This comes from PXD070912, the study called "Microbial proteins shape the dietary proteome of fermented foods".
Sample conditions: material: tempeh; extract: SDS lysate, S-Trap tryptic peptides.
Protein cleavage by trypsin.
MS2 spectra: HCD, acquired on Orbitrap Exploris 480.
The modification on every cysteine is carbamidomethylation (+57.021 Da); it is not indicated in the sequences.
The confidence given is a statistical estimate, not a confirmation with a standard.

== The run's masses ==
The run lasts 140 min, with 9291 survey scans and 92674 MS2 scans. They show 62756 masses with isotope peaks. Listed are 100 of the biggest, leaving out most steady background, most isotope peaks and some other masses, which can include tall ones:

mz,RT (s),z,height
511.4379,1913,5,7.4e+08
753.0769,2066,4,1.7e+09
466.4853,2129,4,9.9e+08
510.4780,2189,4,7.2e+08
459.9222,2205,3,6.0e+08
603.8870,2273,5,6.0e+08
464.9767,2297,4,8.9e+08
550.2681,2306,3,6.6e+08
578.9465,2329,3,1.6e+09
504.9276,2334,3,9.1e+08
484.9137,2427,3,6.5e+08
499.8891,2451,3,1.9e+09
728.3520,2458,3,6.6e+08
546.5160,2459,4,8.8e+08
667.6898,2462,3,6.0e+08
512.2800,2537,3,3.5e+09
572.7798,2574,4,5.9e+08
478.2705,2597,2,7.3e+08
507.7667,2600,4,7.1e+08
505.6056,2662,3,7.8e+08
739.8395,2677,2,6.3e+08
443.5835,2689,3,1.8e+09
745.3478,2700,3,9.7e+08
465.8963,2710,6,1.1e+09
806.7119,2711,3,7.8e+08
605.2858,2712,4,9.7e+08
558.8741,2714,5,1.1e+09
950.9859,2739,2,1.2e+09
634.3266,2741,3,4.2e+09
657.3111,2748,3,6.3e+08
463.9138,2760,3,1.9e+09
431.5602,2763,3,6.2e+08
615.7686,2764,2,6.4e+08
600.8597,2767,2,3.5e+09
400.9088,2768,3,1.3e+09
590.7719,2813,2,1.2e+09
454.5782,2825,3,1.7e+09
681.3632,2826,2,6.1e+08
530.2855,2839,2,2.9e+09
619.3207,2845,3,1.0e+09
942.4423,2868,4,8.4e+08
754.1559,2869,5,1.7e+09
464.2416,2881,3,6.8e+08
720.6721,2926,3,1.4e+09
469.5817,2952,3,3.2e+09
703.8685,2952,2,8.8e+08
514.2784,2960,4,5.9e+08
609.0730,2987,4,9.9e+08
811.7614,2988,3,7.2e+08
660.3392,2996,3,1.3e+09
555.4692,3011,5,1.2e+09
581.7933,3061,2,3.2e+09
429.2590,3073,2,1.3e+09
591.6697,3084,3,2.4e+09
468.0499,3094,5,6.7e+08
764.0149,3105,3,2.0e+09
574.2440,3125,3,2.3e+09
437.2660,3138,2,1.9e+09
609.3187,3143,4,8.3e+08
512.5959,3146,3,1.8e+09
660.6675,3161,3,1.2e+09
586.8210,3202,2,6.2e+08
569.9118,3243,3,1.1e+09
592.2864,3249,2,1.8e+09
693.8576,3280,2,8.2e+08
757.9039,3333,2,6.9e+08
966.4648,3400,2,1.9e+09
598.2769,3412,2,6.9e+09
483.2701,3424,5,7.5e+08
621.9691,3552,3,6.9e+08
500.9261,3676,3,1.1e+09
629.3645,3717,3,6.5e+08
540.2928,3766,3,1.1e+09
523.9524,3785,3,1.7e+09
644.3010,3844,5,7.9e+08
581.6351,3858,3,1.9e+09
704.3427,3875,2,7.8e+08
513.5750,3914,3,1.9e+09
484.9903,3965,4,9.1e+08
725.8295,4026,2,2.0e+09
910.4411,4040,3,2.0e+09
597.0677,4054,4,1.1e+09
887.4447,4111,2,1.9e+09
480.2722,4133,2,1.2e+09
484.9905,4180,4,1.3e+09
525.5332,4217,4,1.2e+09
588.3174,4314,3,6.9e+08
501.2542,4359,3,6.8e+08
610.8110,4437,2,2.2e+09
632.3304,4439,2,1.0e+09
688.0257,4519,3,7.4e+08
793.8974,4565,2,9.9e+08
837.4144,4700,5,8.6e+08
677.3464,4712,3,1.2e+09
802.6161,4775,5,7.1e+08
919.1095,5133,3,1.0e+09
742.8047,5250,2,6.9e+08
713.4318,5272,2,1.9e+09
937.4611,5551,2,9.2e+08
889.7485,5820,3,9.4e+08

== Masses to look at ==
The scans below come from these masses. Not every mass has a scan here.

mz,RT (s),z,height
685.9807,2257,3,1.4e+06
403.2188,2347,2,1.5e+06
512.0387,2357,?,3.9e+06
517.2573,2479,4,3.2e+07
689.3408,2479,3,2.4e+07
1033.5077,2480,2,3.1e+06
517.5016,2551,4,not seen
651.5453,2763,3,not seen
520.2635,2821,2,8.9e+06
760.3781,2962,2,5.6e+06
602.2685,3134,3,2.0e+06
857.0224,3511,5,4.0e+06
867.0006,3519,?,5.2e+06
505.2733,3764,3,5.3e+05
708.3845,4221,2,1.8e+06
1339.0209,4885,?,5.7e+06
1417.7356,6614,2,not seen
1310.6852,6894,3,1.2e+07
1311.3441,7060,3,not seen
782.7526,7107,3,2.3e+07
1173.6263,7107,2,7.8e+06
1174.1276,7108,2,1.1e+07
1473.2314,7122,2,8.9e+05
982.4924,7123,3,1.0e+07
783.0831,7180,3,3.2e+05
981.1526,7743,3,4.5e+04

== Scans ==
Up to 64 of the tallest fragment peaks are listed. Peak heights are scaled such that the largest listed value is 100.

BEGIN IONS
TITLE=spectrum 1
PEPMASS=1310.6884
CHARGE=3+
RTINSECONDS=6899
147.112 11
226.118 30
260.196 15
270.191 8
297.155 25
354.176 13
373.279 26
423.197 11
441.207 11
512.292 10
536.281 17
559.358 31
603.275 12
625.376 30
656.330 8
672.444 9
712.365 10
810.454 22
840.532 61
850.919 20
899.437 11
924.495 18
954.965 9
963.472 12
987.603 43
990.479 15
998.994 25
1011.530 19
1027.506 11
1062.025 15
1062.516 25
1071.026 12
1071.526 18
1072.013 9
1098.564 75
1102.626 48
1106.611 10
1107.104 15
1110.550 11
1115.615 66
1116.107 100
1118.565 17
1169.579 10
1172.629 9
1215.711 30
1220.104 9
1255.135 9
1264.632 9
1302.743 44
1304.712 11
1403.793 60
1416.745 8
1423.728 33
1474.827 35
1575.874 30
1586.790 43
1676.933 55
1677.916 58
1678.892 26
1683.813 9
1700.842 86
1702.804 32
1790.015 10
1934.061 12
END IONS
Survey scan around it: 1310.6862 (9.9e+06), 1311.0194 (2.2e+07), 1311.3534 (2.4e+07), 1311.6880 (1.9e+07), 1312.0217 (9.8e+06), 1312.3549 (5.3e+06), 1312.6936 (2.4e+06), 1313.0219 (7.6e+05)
Peak assignments: y1 147.112; PQ internal 226.118; y2 260.196; b2 270.191; PQA internal 297.155; PQAG internal 354.176; y3 373.279; PQAGS internal 441.207; b4 512.292; y4 559.358; PDIYN internal 603.275; b5 625.376; y5 672.444; b13++ 712.365; b7 810.454; y7 840.532; b15++ 850.919; b16++ 899.437; b8 924.495; b17-NH3++ 954.965; b17++ 963.472; y8 987.603; b18-NH3++ 990.479; b18++ 998.994; b9 1011.530; b19++ 1027.506; b20-H2O++ 1062.025; b20-NH3++ 1062.516; b20++ 1071.026; b20++ iso1 1071.526; b10 1098.564; y9 1102.626; y21-H2O++ 1106.611; y21-NH3++ 1107.104; y21++ 1115.615; y21++ iso1 1116.107; b21-H2O++ 1118.565; b22-NH3++ 1169.579; y22++ 1172.629; y10 1215.711; b23-NH3++ 1220.104; b24-H2O++ 1255.135; y11 1302.743; y12 1403.793; y26++ 1416.745; b13 1423.728; y13 1474.827; y14 1575.874; b14 1586.790; y15 1676.933; b15-NH3 1683.813; b15 1700.842; y16 1790.015; y18 1934.061
First choice: LRQNIGQNSSPDIYNPQAGSITTATSLDFPALWLLK 99%

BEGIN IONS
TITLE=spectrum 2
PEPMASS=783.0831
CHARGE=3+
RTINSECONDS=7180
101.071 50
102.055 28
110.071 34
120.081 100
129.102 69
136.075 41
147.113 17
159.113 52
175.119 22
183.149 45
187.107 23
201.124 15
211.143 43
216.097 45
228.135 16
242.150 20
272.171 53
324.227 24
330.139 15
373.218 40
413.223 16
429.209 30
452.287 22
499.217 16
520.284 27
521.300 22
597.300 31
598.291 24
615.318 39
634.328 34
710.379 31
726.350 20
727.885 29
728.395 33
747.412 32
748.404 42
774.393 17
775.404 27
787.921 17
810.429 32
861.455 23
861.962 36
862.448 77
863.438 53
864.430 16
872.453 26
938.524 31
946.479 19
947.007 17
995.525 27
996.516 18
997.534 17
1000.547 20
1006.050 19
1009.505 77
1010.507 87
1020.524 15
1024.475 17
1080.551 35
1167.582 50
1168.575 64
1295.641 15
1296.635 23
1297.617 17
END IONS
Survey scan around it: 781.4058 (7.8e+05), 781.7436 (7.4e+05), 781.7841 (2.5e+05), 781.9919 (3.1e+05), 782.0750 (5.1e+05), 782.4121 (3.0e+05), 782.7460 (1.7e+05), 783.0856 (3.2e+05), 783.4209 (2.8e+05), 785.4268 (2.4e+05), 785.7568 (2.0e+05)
Peak assignments: imm. Q 101.071; imm. F 120.081; a2 159.113; y1 175.119; LP-CO internal 183.149; b2 187.107; LP internal 211.143; SQ internal 216.097; LN internal 228.135; y2 272.171; LPL internal 324.227; SQN internal 330.139; y3 373.218; VSQN internal 429.209; b5-NH3 499.217; y4 520.284; b6-H2O 597.300; b6-NH3 598.291; b6 615.318; y5 634.328; b7-H2O 710.379; b7 728.395; y6 747.412; y14++ 810.429; y7 862.448; b9 938.524; y8 1009.505; y8 iso1 1010.507; y9 1080.551; y10 1167.582; y11 1296.635
First choice: SVSQNVLPLLQ[Deamidated]SAFDLNFTPR 75% or SVSQNVLPLLQSAFDLNFTPR with an M+1 precursor 20%

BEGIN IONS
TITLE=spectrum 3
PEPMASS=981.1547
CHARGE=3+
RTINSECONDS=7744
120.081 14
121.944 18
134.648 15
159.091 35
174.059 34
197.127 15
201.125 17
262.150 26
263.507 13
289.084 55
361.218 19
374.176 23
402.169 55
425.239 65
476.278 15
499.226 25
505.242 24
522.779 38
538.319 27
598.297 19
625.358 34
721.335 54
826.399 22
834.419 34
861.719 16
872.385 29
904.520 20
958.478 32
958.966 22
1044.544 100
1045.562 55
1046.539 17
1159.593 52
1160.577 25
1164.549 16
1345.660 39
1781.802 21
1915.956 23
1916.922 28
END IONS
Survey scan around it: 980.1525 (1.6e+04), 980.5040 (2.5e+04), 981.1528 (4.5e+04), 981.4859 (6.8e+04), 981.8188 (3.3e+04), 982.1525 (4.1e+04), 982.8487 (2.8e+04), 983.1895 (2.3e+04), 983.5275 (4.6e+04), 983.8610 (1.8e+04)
Peak assignments: imm. W 159.091; b1 174.059; PV internal 197.127; LS internal 201.125; y2 262.150; b2 289.084; y3 361.218; a3 374.176; b3 402.169; DLPV internal 425.239; b4 499.226; y9++ 522.779; b5 598.297; PVIDLS internal 625.358; y6 721.335; b7 826.399; y7 834.419; y17++ 958.478; y9 1044.544; y10 1159.593; y11 1345.660; y17 1915.956
First choice: [Acetyl]-MDLPVIDLSPSLSGEWDPLLCAEVSR 99%

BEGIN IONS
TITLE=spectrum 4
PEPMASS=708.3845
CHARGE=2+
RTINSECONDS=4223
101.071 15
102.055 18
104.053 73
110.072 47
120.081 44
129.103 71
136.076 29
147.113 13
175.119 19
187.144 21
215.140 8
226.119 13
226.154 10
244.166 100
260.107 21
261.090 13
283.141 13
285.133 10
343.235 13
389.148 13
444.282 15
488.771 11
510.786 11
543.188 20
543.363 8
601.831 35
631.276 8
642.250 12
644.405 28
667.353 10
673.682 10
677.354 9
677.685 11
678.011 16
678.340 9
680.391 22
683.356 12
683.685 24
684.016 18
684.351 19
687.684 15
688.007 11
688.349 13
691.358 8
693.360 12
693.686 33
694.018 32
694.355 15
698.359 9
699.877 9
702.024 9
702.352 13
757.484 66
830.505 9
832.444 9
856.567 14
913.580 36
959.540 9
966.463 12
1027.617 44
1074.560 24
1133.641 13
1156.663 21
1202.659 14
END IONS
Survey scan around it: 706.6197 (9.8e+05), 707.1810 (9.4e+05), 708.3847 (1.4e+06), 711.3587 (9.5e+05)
Peak assignments: a2 101.071; imm. E 102.055; imm. M 104.053; y1-H2O 129.103; y1 147.113; y2-H2O 226.154; y2 244.166; b3 260.107; y3 343.235; b4 389.148; y4 444.282; b6-NH3 543.188; b7-NH3 642.250; y6 644.405; parent-NH3++ 699.877; y7 757.484; y9 913.580; y10 1027.617; y11 1156.663
First choice: AGMENGVLTVTVPK 99%

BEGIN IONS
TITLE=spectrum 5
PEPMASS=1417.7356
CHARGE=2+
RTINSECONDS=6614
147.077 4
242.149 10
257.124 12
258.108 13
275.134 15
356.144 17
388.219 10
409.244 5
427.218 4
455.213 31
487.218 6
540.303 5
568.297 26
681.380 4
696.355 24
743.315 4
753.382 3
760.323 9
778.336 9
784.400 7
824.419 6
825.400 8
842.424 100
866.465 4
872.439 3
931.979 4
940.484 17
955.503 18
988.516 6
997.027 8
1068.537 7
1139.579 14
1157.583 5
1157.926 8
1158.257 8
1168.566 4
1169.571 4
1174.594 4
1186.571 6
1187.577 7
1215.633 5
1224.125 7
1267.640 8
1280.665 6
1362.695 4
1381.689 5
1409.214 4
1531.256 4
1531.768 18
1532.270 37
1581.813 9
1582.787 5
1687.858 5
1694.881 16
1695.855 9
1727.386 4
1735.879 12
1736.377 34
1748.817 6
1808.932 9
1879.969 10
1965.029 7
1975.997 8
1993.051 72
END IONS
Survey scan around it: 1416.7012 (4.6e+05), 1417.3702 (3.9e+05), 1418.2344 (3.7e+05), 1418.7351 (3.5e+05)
Peak assignments: y1 147.077; IQ internal 242.149; y2-H2O 257.124; y2-NH3 258.108; y2 275.134; PEE internal 356.144; y3 388.219; PEEV internal 455.213; b4 487.218; PEEVI internal 568.297; PEEVIQ internal 696.355; b7 784.400; y7-H2O 824.419; y7-NH3 825.400; y7 842.424; b19-NH3++ 931.979; b19++ 940.484; y8 955.503; b20-NH3++ 988.516; b20++ 997.027; b10 1068.537; b11 1139.579; b23++ 1174.594; b24-NH3++ 1215.633; b24++ 1224.125; b13 1267.640; b25++ 1280.665; b14 1381.689; parent-NH3++ 1409.214; b16 1581.813; b17 1694.881; b18 1808.932; b19 1879.969; b20-NH3 1975.997; b20 1993.051
First choice: TNDRPSIGNLAGANSLLNALPEEVIQQ 99%

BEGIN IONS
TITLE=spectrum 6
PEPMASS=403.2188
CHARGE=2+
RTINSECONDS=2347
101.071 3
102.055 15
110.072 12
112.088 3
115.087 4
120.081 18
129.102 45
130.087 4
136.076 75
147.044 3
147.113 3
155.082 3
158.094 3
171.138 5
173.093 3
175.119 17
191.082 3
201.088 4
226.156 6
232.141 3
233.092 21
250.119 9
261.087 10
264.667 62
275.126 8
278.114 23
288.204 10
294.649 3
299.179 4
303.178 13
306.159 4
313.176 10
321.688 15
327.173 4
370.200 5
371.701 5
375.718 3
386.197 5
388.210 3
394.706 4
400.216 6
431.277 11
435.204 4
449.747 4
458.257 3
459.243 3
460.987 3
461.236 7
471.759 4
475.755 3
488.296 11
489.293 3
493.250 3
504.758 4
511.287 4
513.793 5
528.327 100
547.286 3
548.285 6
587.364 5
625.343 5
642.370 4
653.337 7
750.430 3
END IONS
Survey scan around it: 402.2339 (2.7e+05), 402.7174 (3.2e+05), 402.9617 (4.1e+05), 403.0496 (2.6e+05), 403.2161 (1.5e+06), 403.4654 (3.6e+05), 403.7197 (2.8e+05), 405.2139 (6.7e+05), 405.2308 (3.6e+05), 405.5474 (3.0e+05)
Peak assignments: imm. R-NH3 112.088; imm. Y 136.076; y1-NH3 158.094; y1 175.119; PK internal 226.156; y2 232.141; a2 250.119; b2-NH3 261.087; y5++ 264.667; b2 278.114; y3 303.178; y6-NH3++ 313.176; y6++ 321.688; parent-NH3++ 394.706; y4 431.277; y5 528.327; y6-NH3 625.343; y6 642.370
First choice: YNPKAGR 99%

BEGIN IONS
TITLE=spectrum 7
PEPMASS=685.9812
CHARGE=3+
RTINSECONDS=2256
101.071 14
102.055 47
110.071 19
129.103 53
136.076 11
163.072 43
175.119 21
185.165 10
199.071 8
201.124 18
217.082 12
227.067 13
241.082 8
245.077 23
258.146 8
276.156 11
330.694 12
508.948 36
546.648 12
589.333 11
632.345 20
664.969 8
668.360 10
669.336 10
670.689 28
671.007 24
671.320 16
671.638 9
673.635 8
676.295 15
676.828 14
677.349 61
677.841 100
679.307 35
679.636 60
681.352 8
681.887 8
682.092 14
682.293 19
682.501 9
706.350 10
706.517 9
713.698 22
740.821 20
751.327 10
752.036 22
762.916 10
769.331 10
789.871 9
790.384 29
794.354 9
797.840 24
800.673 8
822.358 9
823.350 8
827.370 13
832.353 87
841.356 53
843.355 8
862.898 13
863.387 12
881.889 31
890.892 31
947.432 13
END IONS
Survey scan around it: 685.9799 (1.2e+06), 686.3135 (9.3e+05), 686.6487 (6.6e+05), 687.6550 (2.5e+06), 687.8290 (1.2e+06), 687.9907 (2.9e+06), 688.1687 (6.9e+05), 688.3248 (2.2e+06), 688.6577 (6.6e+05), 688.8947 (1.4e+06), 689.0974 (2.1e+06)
Peak assignments: imm. Q 101.071; imm. E 102.055; imm. H 110.071; y2 163.072; y3-H2O 258.146; y3 276.156; b11++ 676.295; b12++ 740.821; b13++ 769.331; b14++ 797.840; b15-H2O++ 832.353; b15++ 841.356; b16-H2O++ 881.889; b16++ 890.892; b17++ 947.432
First choice: KQGQHQQEEEEEGGSVLSG 90%

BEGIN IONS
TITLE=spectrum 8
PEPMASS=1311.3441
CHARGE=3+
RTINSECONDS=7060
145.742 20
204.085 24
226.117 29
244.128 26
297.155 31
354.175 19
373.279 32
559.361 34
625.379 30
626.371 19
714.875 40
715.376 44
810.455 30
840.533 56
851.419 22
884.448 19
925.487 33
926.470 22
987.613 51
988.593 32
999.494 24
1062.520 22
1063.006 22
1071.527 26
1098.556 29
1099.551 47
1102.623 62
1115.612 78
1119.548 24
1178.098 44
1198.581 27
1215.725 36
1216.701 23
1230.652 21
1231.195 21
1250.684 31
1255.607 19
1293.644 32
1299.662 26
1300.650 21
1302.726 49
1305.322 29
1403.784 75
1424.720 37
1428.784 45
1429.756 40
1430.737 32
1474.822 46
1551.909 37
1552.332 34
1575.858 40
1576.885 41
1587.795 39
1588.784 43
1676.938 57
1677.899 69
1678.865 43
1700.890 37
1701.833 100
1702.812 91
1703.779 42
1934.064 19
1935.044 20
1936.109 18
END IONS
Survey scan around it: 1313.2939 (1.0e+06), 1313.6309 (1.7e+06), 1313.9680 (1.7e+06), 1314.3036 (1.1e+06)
Peak assignments: PQ internal 226.117; PQA internal 297.155; PQAG internal 354.175; y3 373.279; y4 559.361; b5 625.379; b7 810.455; y7 840.533; b15++ 851.419; b8 925.487; y8 987.613; b18++ 999.494; b20-H2O++ 1062.520; b20-NH3++ 1063.006; b20++ 1071.527; b10 1099.551; y9 1102.623; y21++ 1115.612; b21-NH3++ 1119.548; y10 1215.725; b24-H2O++ 1255.607; b12-H2O 1293.644; y11 1302.726; parent-NH3+++ 1305.322; y12 1403.784; b13 1424.720; y13 1474.822; y14 1575.858; b14 1587.795; y15 1676.938; b15 1701.833; y18 1934.064
First choice: LRQNIGQN[Deamidated]SSPDIYNPQAGSITTATSLDFPALWLLK with an M+1 precursor 90%

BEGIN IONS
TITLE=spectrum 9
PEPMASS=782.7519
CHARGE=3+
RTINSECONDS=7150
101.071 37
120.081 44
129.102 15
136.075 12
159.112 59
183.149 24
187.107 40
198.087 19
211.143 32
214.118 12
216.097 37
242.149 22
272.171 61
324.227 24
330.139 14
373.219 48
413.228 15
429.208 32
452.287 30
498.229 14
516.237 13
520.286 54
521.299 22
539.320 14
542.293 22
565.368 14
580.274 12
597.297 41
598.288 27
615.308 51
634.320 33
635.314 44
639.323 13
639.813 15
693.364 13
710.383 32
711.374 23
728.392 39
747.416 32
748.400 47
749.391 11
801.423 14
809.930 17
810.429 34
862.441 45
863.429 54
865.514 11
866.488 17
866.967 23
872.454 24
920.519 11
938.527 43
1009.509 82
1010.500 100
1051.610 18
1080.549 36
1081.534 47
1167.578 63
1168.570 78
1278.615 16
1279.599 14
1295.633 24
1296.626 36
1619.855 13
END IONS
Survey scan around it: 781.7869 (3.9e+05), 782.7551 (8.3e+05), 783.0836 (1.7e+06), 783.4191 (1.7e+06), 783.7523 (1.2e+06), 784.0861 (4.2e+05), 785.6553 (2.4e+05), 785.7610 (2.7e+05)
Peak assignments: imm. Q 101.071; imm. F 120.081; a2 159.112; LP-CO internal 183.149; b2 187.107; SQ-H2O internal 198.087; LP internal 211.143; NV internal 214.118; SQ internal 216.097; LQ internal 242.149; y2 272.171; LPL internal 324.227; SQN internal 330.139; y3 373.219; VSQN internal 429.208; PLLQ internal 452.287; b5-H2O 498.229; b5 516.237; y4 520.286; PLLQS internal 539.320; b6-H2O 597.297; b6 615.308; y11-NH3++ 639.813; b7-H2O 710.383; b7 728.392; y6 747.416; y14-NH3++ 801.423; y14++ 809.930; y7 862.441; b9-H2O 920.519; b9 938.527; y8 1009.509; b10 1051.610; y9 1080.549; y10 1167.578; y11-NH3 1278.615; y11 1295.633; y11 iso1 1296.626
First choice: SVSQNVLPLLQSAFDLNFTPR 99%

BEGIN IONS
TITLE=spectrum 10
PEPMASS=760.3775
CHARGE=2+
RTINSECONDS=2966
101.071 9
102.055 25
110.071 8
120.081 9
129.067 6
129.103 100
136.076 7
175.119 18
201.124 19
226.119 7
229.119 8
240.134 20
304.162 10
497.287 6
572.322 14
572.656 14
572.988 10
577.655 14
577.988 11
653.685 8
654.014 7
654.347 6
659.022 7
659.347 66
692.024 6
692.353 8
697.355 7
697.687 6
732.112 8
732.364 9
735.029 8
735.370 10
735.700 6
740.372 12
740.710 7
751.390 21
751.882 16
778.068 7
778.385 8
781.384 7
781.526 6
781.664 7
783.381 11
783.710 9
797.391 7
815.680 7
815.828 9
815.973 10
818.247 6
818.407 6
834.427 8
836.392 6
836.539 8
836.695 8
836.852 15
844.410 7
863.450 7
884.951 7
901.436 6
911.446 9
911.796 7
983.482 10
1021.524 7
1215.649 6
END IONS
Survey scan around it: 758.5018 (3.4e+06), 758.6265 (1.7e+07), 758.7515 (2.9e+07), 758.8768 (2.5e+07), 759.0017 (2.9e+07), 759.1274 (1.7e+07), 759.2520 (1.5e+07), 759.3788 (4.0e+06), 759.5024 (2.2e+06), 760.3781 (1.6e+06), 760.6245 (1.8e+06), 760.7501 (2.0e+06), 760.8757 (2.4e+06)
Peak assignments: imm. E 102.055; imm. H 110.071; y1 175.119; b2-H2O 240.134; b4 572.322; b5 659.347
First choice: KEKWSSHGGNHPR 35%

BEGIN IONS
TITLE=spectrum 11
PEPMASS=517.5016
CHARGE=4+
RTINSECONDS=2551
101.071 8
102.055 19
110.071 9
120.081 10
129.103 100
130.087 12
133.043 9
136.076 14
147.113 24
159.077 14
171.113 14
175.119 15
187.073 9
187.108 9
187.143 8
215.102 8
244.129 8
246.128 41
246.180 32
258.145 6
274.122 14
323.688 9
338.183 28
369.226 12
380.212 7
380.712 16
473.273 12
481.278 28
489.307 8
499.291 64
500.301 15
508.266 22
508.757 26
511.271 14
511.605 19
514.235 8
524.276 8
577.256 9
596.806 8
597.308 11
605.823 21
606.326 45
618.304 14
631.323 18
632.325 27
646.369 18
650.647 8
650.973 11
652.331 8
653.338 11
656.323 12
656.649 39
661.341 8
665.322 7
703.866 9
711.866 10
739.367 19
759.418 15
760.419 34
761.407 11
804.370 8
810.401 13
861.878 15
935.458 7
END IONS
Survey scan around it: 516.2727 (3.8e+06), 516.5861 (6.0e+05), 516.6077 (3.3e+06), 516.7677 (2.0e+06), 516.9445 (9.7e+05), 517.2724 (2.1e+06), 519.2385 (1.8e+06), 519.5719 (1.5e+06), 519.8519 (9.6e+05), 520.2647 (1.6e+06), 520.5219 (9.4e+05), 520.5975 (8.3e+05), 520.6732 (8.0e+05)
Peak assignments: imm. Q 101.071; imm. E 102.055; y1-H2O 129.103; y1-NH3 130.087; imm. Y 136.076; y1 147.113; a2 187.108; b2 215.102; y2 246.180; a3 258.145; y4 524.276; y16+++ 618.304; y11-NH3++ 632.325; y5 652.331; y17+++ 656.649; y6 739.367; y7 810.401
First choice: VDAN[Deamidated]EEKNKDLASQYDVK 40% or VDANEEKN[Deamidated]KDLASQYDVK 40%

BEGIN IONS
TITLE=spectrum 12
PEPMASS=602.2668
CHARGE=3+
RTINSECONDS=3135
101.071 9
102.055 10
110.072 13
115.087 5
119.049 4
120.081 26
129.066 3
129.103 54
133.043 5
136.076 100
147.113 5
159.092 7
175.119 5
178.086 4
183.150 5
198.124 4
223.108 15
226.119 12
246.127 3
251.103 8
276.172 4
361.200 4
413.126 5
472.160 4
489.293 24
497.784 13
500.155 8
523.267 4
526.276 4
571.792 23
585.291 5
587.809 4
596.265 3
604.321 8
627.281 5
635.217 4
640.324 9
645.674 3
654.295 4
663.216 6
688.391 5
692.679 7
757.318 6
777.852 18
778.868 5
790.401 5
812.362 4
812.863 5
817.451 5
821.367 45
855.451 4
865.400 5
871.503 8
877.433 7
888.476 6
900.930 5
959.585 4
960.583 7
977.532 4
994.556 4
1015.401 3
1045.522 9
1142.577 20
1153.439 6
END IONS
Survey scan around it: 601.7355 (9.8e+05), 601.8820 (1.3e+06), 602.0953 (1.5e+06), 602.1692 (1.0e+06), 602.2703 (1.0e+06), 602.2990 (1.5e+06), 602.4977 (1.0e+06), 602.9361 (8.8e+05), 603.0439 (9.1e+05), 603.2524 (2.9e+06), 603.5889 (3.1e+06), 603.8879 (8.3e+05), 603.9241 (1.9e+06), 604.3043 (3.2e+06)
Peak assignments: imm. H 110.072; y1-H2O 129.103; imm. C(cam) 133.043; imm. Y 136.076; y1 147.113; imm. W 159.092; a2 223.108; b2 251.103; CDH internal 413.126; y3 489.293; SCDH internal 500.155; y8++ 523.267; y9++ 571.792; parent-H2O+++ 596.265; y4 604.321; y10++ 640.324; b5 663.216; y12++ 777.852; y5 790.401; y13-H2O++ 812.362; y13-H2O++ iso1 812.863; y13++ 821.367; y6 877.433; b9 1015.401; y8 1045.522; y9 1142.577
First choice: YSCDHPPASWDWRK 99%

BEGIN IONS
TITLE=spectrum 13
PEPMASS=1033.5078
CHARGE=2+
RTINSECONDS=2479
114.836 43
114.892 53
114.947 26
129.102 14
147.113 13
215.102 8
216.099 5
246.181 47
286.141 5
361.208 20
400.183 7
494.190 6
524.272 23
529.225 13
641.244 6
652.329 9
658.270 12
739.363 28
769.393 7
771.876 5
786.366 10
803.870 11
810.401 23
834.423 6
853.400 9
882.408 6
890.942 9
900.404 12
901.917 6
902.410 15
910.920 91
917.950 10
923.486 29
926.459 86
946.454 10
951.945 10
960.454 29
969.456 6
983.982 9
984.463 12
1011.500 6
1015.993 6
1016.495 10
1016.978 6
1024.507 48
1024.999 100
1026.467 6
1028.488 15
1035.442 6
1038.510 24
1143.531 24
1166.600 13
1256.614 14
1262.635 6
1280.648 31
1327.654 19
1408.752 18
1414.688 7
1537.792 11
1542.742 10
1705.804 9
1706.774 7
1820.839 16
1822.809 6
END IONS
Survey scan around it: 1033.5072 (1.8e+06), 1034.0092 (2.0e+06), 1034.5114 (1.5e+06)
Peak assignments: y1-H2O 129.102; y1 147.113; b2 215.102; SQ internal 216.099; y2 246.181; b3 286.141; y3 361.208; b4 400.183; SQYD internal 494.190; y4 524.272; b5 529.225; b6-NH3 641.244; y5 652.329; b6 658.270; y6 739.363; y13++ 769.393; b14++ 771.876; b7 786.366; y7 810.401; b15++ 853.400; y15++ 890.942; b8 900.404; b16-H2O++ 901.917; b16-NH3++ 902.410; b16++ 910.920; y16-NH3++ 917.950; y8 923.486; y16++ 926.459; b17-NH3++ 951.945; b17++ 960.454; y17++ 983.982; parent-H2O++ 1024.507; parent-NH3++ 1024.999; y9 1038.510; b10 1143.531; y10 1166.600; b11 1256.614; y11-H2O 1262.635; y11 1280.648; b12 1327.654; y12 1408.752; b13 1414.688; y13 1537.792; b14 1542.742; b15 1705.804; b16 1820.839
First choice: VDANEEKNKDLASQYDVK 99%

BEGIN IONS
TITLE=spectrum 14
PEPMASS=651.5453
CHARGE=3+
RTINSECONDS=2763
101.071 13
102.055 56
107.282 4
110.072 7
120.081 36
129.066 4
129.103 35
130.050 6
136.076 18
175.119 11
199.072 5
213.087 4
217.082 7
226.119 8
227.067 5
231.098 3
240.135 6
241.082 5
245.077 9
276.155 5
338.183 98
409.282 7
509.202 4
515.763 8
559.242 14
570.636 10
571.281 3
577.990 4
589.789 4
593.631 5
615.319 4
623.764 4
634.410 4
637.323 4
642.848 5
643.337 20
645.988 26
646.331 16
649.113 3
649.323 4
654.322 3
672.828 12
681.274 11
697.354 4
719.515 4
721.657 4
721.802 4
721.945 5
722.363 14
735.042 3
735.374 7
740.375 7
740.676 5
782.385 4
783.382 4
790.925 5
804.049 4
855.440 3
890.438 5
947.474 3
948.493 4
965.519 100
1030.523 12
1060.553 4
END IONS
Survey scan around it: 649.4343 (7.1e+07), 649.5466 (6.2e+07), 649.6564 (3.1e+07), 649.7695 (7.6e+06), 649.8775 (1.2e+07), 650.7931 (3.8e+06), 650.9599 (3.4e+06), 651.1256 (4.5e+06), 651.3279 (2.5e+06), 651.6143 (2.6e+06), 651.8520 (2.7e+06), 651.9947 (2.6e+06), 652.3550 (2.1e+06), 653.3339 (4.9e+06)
Peak assignments: nothing assigned
First choice: not identified

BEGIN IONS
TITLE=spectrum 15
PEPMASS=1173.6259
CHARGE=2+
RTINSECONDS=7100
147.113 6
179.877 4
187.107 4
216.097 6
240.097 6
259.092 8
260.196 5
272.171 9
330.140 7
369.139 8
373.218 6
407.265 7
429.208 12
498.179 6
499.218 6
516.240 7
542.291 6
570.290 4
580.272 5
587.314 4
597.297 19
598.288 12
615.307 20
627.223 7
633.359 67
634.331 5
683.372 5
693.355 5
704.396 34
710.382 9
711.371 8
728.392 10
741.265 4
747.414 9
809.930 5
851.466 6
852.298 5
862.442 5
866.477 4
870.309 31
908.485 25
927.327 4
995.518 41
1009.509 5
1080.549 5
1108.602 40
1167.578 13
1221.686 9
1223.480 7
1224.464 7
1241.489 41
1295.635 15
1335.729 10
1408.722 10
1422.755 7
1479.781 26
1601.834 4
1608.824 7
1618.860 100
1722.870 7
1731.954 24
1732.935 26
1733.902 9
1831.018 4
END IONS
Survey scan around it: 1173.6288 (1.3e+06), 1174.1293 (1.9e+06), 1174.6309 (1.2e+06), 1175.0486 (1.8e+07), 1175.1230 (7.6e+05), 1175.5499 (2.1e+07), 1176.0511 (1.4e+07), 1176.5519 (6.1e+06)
Same neutral mass as scan 9, in a different charge state. Recurring here: that scan's y3, y6, y7, y8, y9, y10, y11 and y14++.
Peak assignments: b2 187.107; y2 272.171; SQN internal 330.140; y3 373.218; VSQN internal 429.208; b5-NH3 499.218; b5 516.240; a6 587.314; b6-H2O 597.297; b6-NH3 598.288; b6 615.307; y5 634.331; b7-H2O 710.382; b7-NH3 711.371; b7 728.392; y6 747.414; y14++ 809.930; y7 862.442; y15++ 866.477; y8 1009.509; y9 1080.549; y10 1167.578; y11 1295.635; y12 1408.722; y14-NH3 1601.834; y14 1618.860; y15 1731.954; y16 1831.018
First choice: SVSQNVLPLLQSAFDLNFTPR 99%

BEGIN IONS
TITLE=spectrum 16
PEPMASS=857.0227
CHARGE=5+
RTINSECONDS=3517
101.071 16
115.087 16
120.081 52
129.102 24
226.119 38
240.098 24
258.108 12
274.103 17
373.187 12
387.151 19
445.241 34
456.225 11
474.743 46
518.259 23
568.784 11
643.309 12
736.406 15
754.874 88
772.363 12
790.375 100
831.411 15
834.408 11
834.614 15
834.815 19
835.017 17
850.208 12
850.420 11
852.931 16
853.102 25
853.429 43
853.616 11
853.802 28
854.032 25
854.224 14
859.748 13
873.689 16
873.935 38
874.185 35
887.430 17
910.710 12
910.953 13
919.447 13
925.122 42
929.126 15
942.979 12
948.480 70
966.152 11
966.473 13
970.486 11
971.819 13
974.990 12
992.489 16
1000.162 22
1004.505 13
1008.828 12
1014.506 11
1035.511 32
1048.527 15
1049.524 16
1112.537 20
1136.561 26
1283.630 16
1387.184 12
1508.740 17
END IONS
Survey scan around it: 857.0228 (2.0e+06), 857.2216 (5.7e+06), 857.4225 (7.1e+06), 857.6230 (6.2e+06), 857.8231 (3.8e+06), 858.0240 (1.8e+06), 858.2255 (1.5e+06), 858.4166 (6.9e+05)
Peak assignments: imm. Q 101.071; imm. F 120.081; y1-H2O 129.102; PQ internal 226.119; b3-H2O 240.098; b3 258.108; SGE internal 274.103; PQF internal 373.187; b4 387.151; y4 445.241; y8++ 474.743; y9++ 518.259; y10++ 568.784; b6 643.309; y6 736.406; y13++ 754.874; b7-H2O 772.363; b7 790.375; y7-NH3 834.408; y15++ 852.931; parent-H2O^5 853.429; parent-NH3^5 853.616; b23+++ 859.748; b8 887.430; b25+++ 925.122; y25+++ 929.126; y8 948.480; b9-H2O 966.473; y26+++ 971.819; b27+++ 1000.162; b18++ 1004.505; y27+++ 1014.506; y9 1035.511; b10 1112.537; y10 1136.561; y11 1283.630; b25++ 1387.184; y13 1508.740
First choice: [Acetyl]-ASGEQKFPPQQQQTQPGKEHAMTPVPQFTSPDYKPSNK 90%

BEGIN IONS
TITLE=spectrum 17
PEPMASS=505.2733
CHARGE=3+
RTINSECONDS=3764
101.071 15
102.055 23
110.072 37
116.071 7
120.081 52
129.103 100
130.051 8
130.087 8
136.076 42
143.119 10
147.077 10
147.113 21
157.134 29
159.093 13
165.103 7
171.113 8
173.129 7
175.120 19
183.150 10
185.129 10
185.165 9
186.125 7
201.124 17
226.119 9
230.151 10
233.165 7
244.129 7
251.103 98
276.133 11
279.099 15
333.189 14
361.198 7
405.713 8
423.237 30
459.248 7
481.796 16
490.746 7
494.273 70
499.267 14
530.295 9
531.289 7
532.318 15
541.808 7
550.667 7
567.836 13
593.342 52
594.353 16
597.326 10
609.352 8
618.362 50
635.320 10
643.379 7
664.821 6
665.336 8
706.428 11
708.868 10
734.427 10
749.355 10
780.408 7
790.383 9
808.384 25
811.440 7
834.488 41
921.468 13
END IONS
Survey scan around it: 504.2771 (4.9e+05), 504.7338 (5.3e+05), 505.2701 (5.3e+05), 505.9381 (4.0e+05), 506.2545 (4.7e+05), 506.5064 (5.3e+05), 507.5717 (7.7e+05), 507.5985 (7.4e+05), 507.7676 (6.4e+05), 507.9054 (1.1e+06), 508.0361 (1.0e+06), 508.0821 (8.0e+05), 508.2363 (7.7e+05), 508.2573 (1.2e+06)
Peak assignments: imm. F 120.081; imm. Y 136.076; VA-CO internal 143.119; AI-CO internal 157.134; VA internal 171.113; y1 175.120; AI internal 185.129; KG internal 186.125; TK internal 230.151; a2 251.103; b2 279.099; y3 423.237; y9++ 481.796; y4 494.273; parent-H2O+++ 499.267; y10++ 532.318; y11++ 567.836; y5 593.342; y12-H2O++ 609.352; y12++ 618.362; y6 706.428; b8-H2O 790.383; b8 808.384; y8 834.488; b9 921.468
First choice: DYTATKGAIVAFTR 99%

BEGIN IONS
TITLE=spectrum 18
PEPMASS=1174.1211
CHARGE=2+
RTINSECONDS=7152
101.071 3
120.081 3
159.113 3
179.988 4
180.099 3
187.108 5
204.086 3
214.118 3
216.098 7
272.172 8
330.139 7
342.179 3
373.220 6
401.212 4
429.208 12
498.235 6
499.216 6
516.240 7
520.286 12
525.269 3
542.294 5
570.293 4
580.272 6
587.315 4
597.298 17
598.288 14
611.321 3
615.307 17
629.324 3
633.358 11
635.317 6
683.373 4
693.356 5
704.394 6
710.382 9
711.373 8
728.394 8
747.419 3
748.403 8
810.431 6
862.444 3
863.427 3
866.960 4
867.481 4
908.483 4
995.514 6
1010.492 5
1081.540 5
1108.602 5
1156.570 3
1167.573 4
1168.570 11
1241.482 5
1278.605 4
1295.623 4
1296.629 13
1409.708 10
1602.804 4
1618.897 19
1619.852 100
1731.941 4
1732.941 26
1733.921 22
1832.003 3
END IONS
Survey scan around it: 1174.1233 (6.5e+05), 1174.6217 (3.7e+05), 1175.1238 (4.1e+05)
Against scan 15, this peptide measures about 0.99 Da heavier. Shared peaks include that scan's b2, b5, b6, b7, y2 and y3. Shifted by that mass: that scan's y5 to 635.317, y6 to 748.403, y7 to 863.427, y8 to 1010.492, y9 to 1081.540.
Peak assignments: imm. Q 101.071; imm. F 120.081; a2 159.113; b2 187.108; NV internal 214.118; SQ internal 216.098; y2 272.172; SQN internal 330.139; QNV internal 342.179; y3 373.220; VSQN internal 429.208; b5-H2O 498.235; b5-NH3 499.216; b5 516.240; y4 520.286; a6 587.315; b6-H2O 597.298; b6-NH3 598.288; b6 615.307; y5 635.317; b7-H2O 710.382; b7-NH3 711.373; b7 728.394; y6 748.403; y14++ 810.431; y7 863.427; y15++ 866.960; y8 1010.492; y9 1081.540; y10 1168.570; y11-H2O 1278.605; y11 1296.629; y12 1409.708; y14-NH3 1602.804; y14 1619.852; y15 1732.941; y16 1832.003
First choice: SVSQNVLPLLQSAFDLN[Deamidated]FTPR 99%

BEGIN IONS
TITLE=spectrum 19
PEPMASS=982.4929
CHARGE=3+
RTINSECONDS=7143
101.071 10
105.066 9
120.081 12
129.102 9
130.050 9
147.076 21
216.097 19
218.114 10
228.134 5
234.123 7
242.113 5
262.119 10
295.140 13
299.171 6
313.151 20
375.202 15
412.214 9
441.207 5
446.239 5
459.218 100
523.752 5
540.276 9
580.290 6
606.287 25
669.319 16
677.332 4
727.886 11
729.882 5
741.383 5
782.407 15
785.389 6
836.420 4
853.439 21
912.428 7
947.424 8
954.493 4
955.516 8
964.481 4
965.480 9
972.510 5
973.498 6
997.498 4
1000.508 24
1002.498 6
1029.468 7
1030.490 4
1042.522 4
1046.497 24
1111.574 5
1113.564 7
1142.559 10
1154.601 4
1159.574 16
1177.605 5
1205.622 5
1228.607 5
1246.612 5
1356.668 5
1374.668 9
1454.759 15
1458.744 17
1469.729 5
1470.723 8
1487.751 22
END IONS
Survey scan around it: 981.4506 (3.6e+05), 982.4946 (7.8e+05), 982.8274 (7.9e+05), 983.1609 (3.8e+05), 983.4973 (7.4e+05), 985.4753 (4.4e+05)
Peak assignments: imm. Q 101.071; imm. F 120.081; y1-NH3 130.050; y1 147.076; SQ internal 216.097; y2 218.114; QV internal 228.134; a2 234.123; PGS internal 242.113; b2 262.119; PSQ-H2O internal 295.140; PSQ internal 313.151; b3 375.202; y5-H2O 441.207; b4 446.239; y5 459.218; PSQVQ internal 540.276; y6 606.287; PSQVQE internal 669.319; y7 677.332; b9 947.424; b10-NH3 1029.468; y10-NH3 1030.490; b10 1046.497; b11-NH3 1142.559; b11 1159.574; b12-H2O 1228.607; b12 1246.612; b13-H2O 1356.668; b13 1374.668; y14 1458.744; b14-H2O 1469.729; b14-NH3 1470.723; b14 1487.751
First choice: NFLAGSQDNVISQIPSQVQELAFPGSAQ 99%

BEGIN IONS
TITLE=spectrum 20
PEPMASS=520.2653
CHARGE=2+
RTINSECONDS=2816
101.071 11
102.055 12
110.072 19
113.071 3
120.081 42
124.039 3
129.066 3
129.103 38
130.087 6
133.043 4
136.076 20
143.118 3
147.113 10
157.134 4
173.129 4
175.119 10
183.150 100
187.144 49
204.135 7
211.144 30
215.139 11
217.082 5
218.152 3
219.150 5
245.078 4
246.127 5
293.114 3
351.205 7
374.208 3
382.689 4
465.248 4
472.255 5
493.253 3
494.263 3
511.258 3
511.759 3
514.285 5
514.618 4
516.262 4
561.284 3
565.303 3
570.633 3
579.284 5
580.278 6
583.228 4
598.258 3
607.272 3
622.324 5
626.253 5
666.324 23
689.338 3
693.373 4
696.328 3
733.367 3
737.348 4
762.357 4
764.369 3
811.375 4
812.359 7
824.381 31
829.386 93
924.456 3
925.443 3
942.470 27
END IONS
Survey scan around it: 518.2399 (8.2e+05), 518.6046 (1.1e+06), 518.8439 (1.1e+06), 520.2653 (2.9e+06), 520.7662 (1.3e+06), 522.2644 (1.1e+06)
Peak assignments: imm. F 120.081; y1-H2O 129.103; y1-NH3 130.087; imm. Y 136.076; y1 147.113; a2 183.150; y2 204.135; b2 211.144; y3 351.205; b3 374.208; y4 465.248; parent-H2O++ 511.258; parent-H2O++ iso1 511.759; y5 579.284; y6 666.324; y7-H2O 811.375; y7-NH3 812.359; y7 829.386; y8-H2O 924.456; y8-NH3 925.443; y8 942.470
First choice: PIYSNNFGK 99%

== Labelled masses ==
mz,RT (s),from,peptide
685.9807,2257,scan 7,KQGQHQQEEEEEGGSVLSG
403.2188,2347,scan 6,YNPKAGR
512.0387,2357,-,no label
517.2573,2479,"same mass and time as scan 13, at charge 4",VDANEEKNKDLASQYDVK
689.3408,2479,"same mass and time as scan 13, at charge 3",VDANEEKNKDLASQYDVK
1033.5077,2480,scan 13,VDANEEKNKDLASQYDVK
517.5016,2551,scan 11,VDAN[Deamidated]EEKNKDLASQYDVK (only a guess)
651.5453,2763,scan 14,no label
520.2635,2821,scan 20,PIYSNNFGK
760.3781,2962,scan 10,KEKWSSHGGNHPR (only a guess)
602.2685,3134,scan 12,YSCDHPPASWDWRK
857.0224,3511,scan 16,[Acetyl]-ASGEQKFPPQQQQTQPGKEHAMTPVPQFTSPDYKPSNK
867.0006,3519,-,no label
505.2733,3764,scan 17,DYTATKGAIVAFTR
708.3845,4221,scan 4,AGMENGVLTVTVPK
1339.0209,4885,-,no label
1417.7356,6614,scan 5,TNDRPSIGNLAGANSLLNALPEEVIQQ
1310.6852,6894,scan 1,LRQNIGQNSSPDIYNPQAGSITTATSLDFPALWLLK
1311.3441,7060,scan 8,LRQNIGQN[Deamidated]SSPDIYNPQAGSITTATSLDFPALWLLK with an M+1 precursor
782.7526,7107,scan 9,SVSQNVLPLLQSAFDLNFTPR
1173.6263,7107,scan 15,SVSQNVLPLLQSAFDLNFTPR
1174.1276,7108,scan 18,SVSQNVLPLLQSAFDLN[Deamidated]FTPR
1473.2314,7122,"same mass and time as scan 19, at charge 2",NFLAGSQDNVISQIPSQVQELAFPGSAQ
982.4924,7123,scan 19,NFLAGSQDNVISQIPSQVQELAFPGSAQ
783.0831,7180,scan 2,SVSQNVLPLLQ[Deamidated]SAFDLNFTPR (uncertain)
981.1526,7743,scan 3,[Acetyl]-MDLPVIDLSPSLSGEWDPLLCAEVSR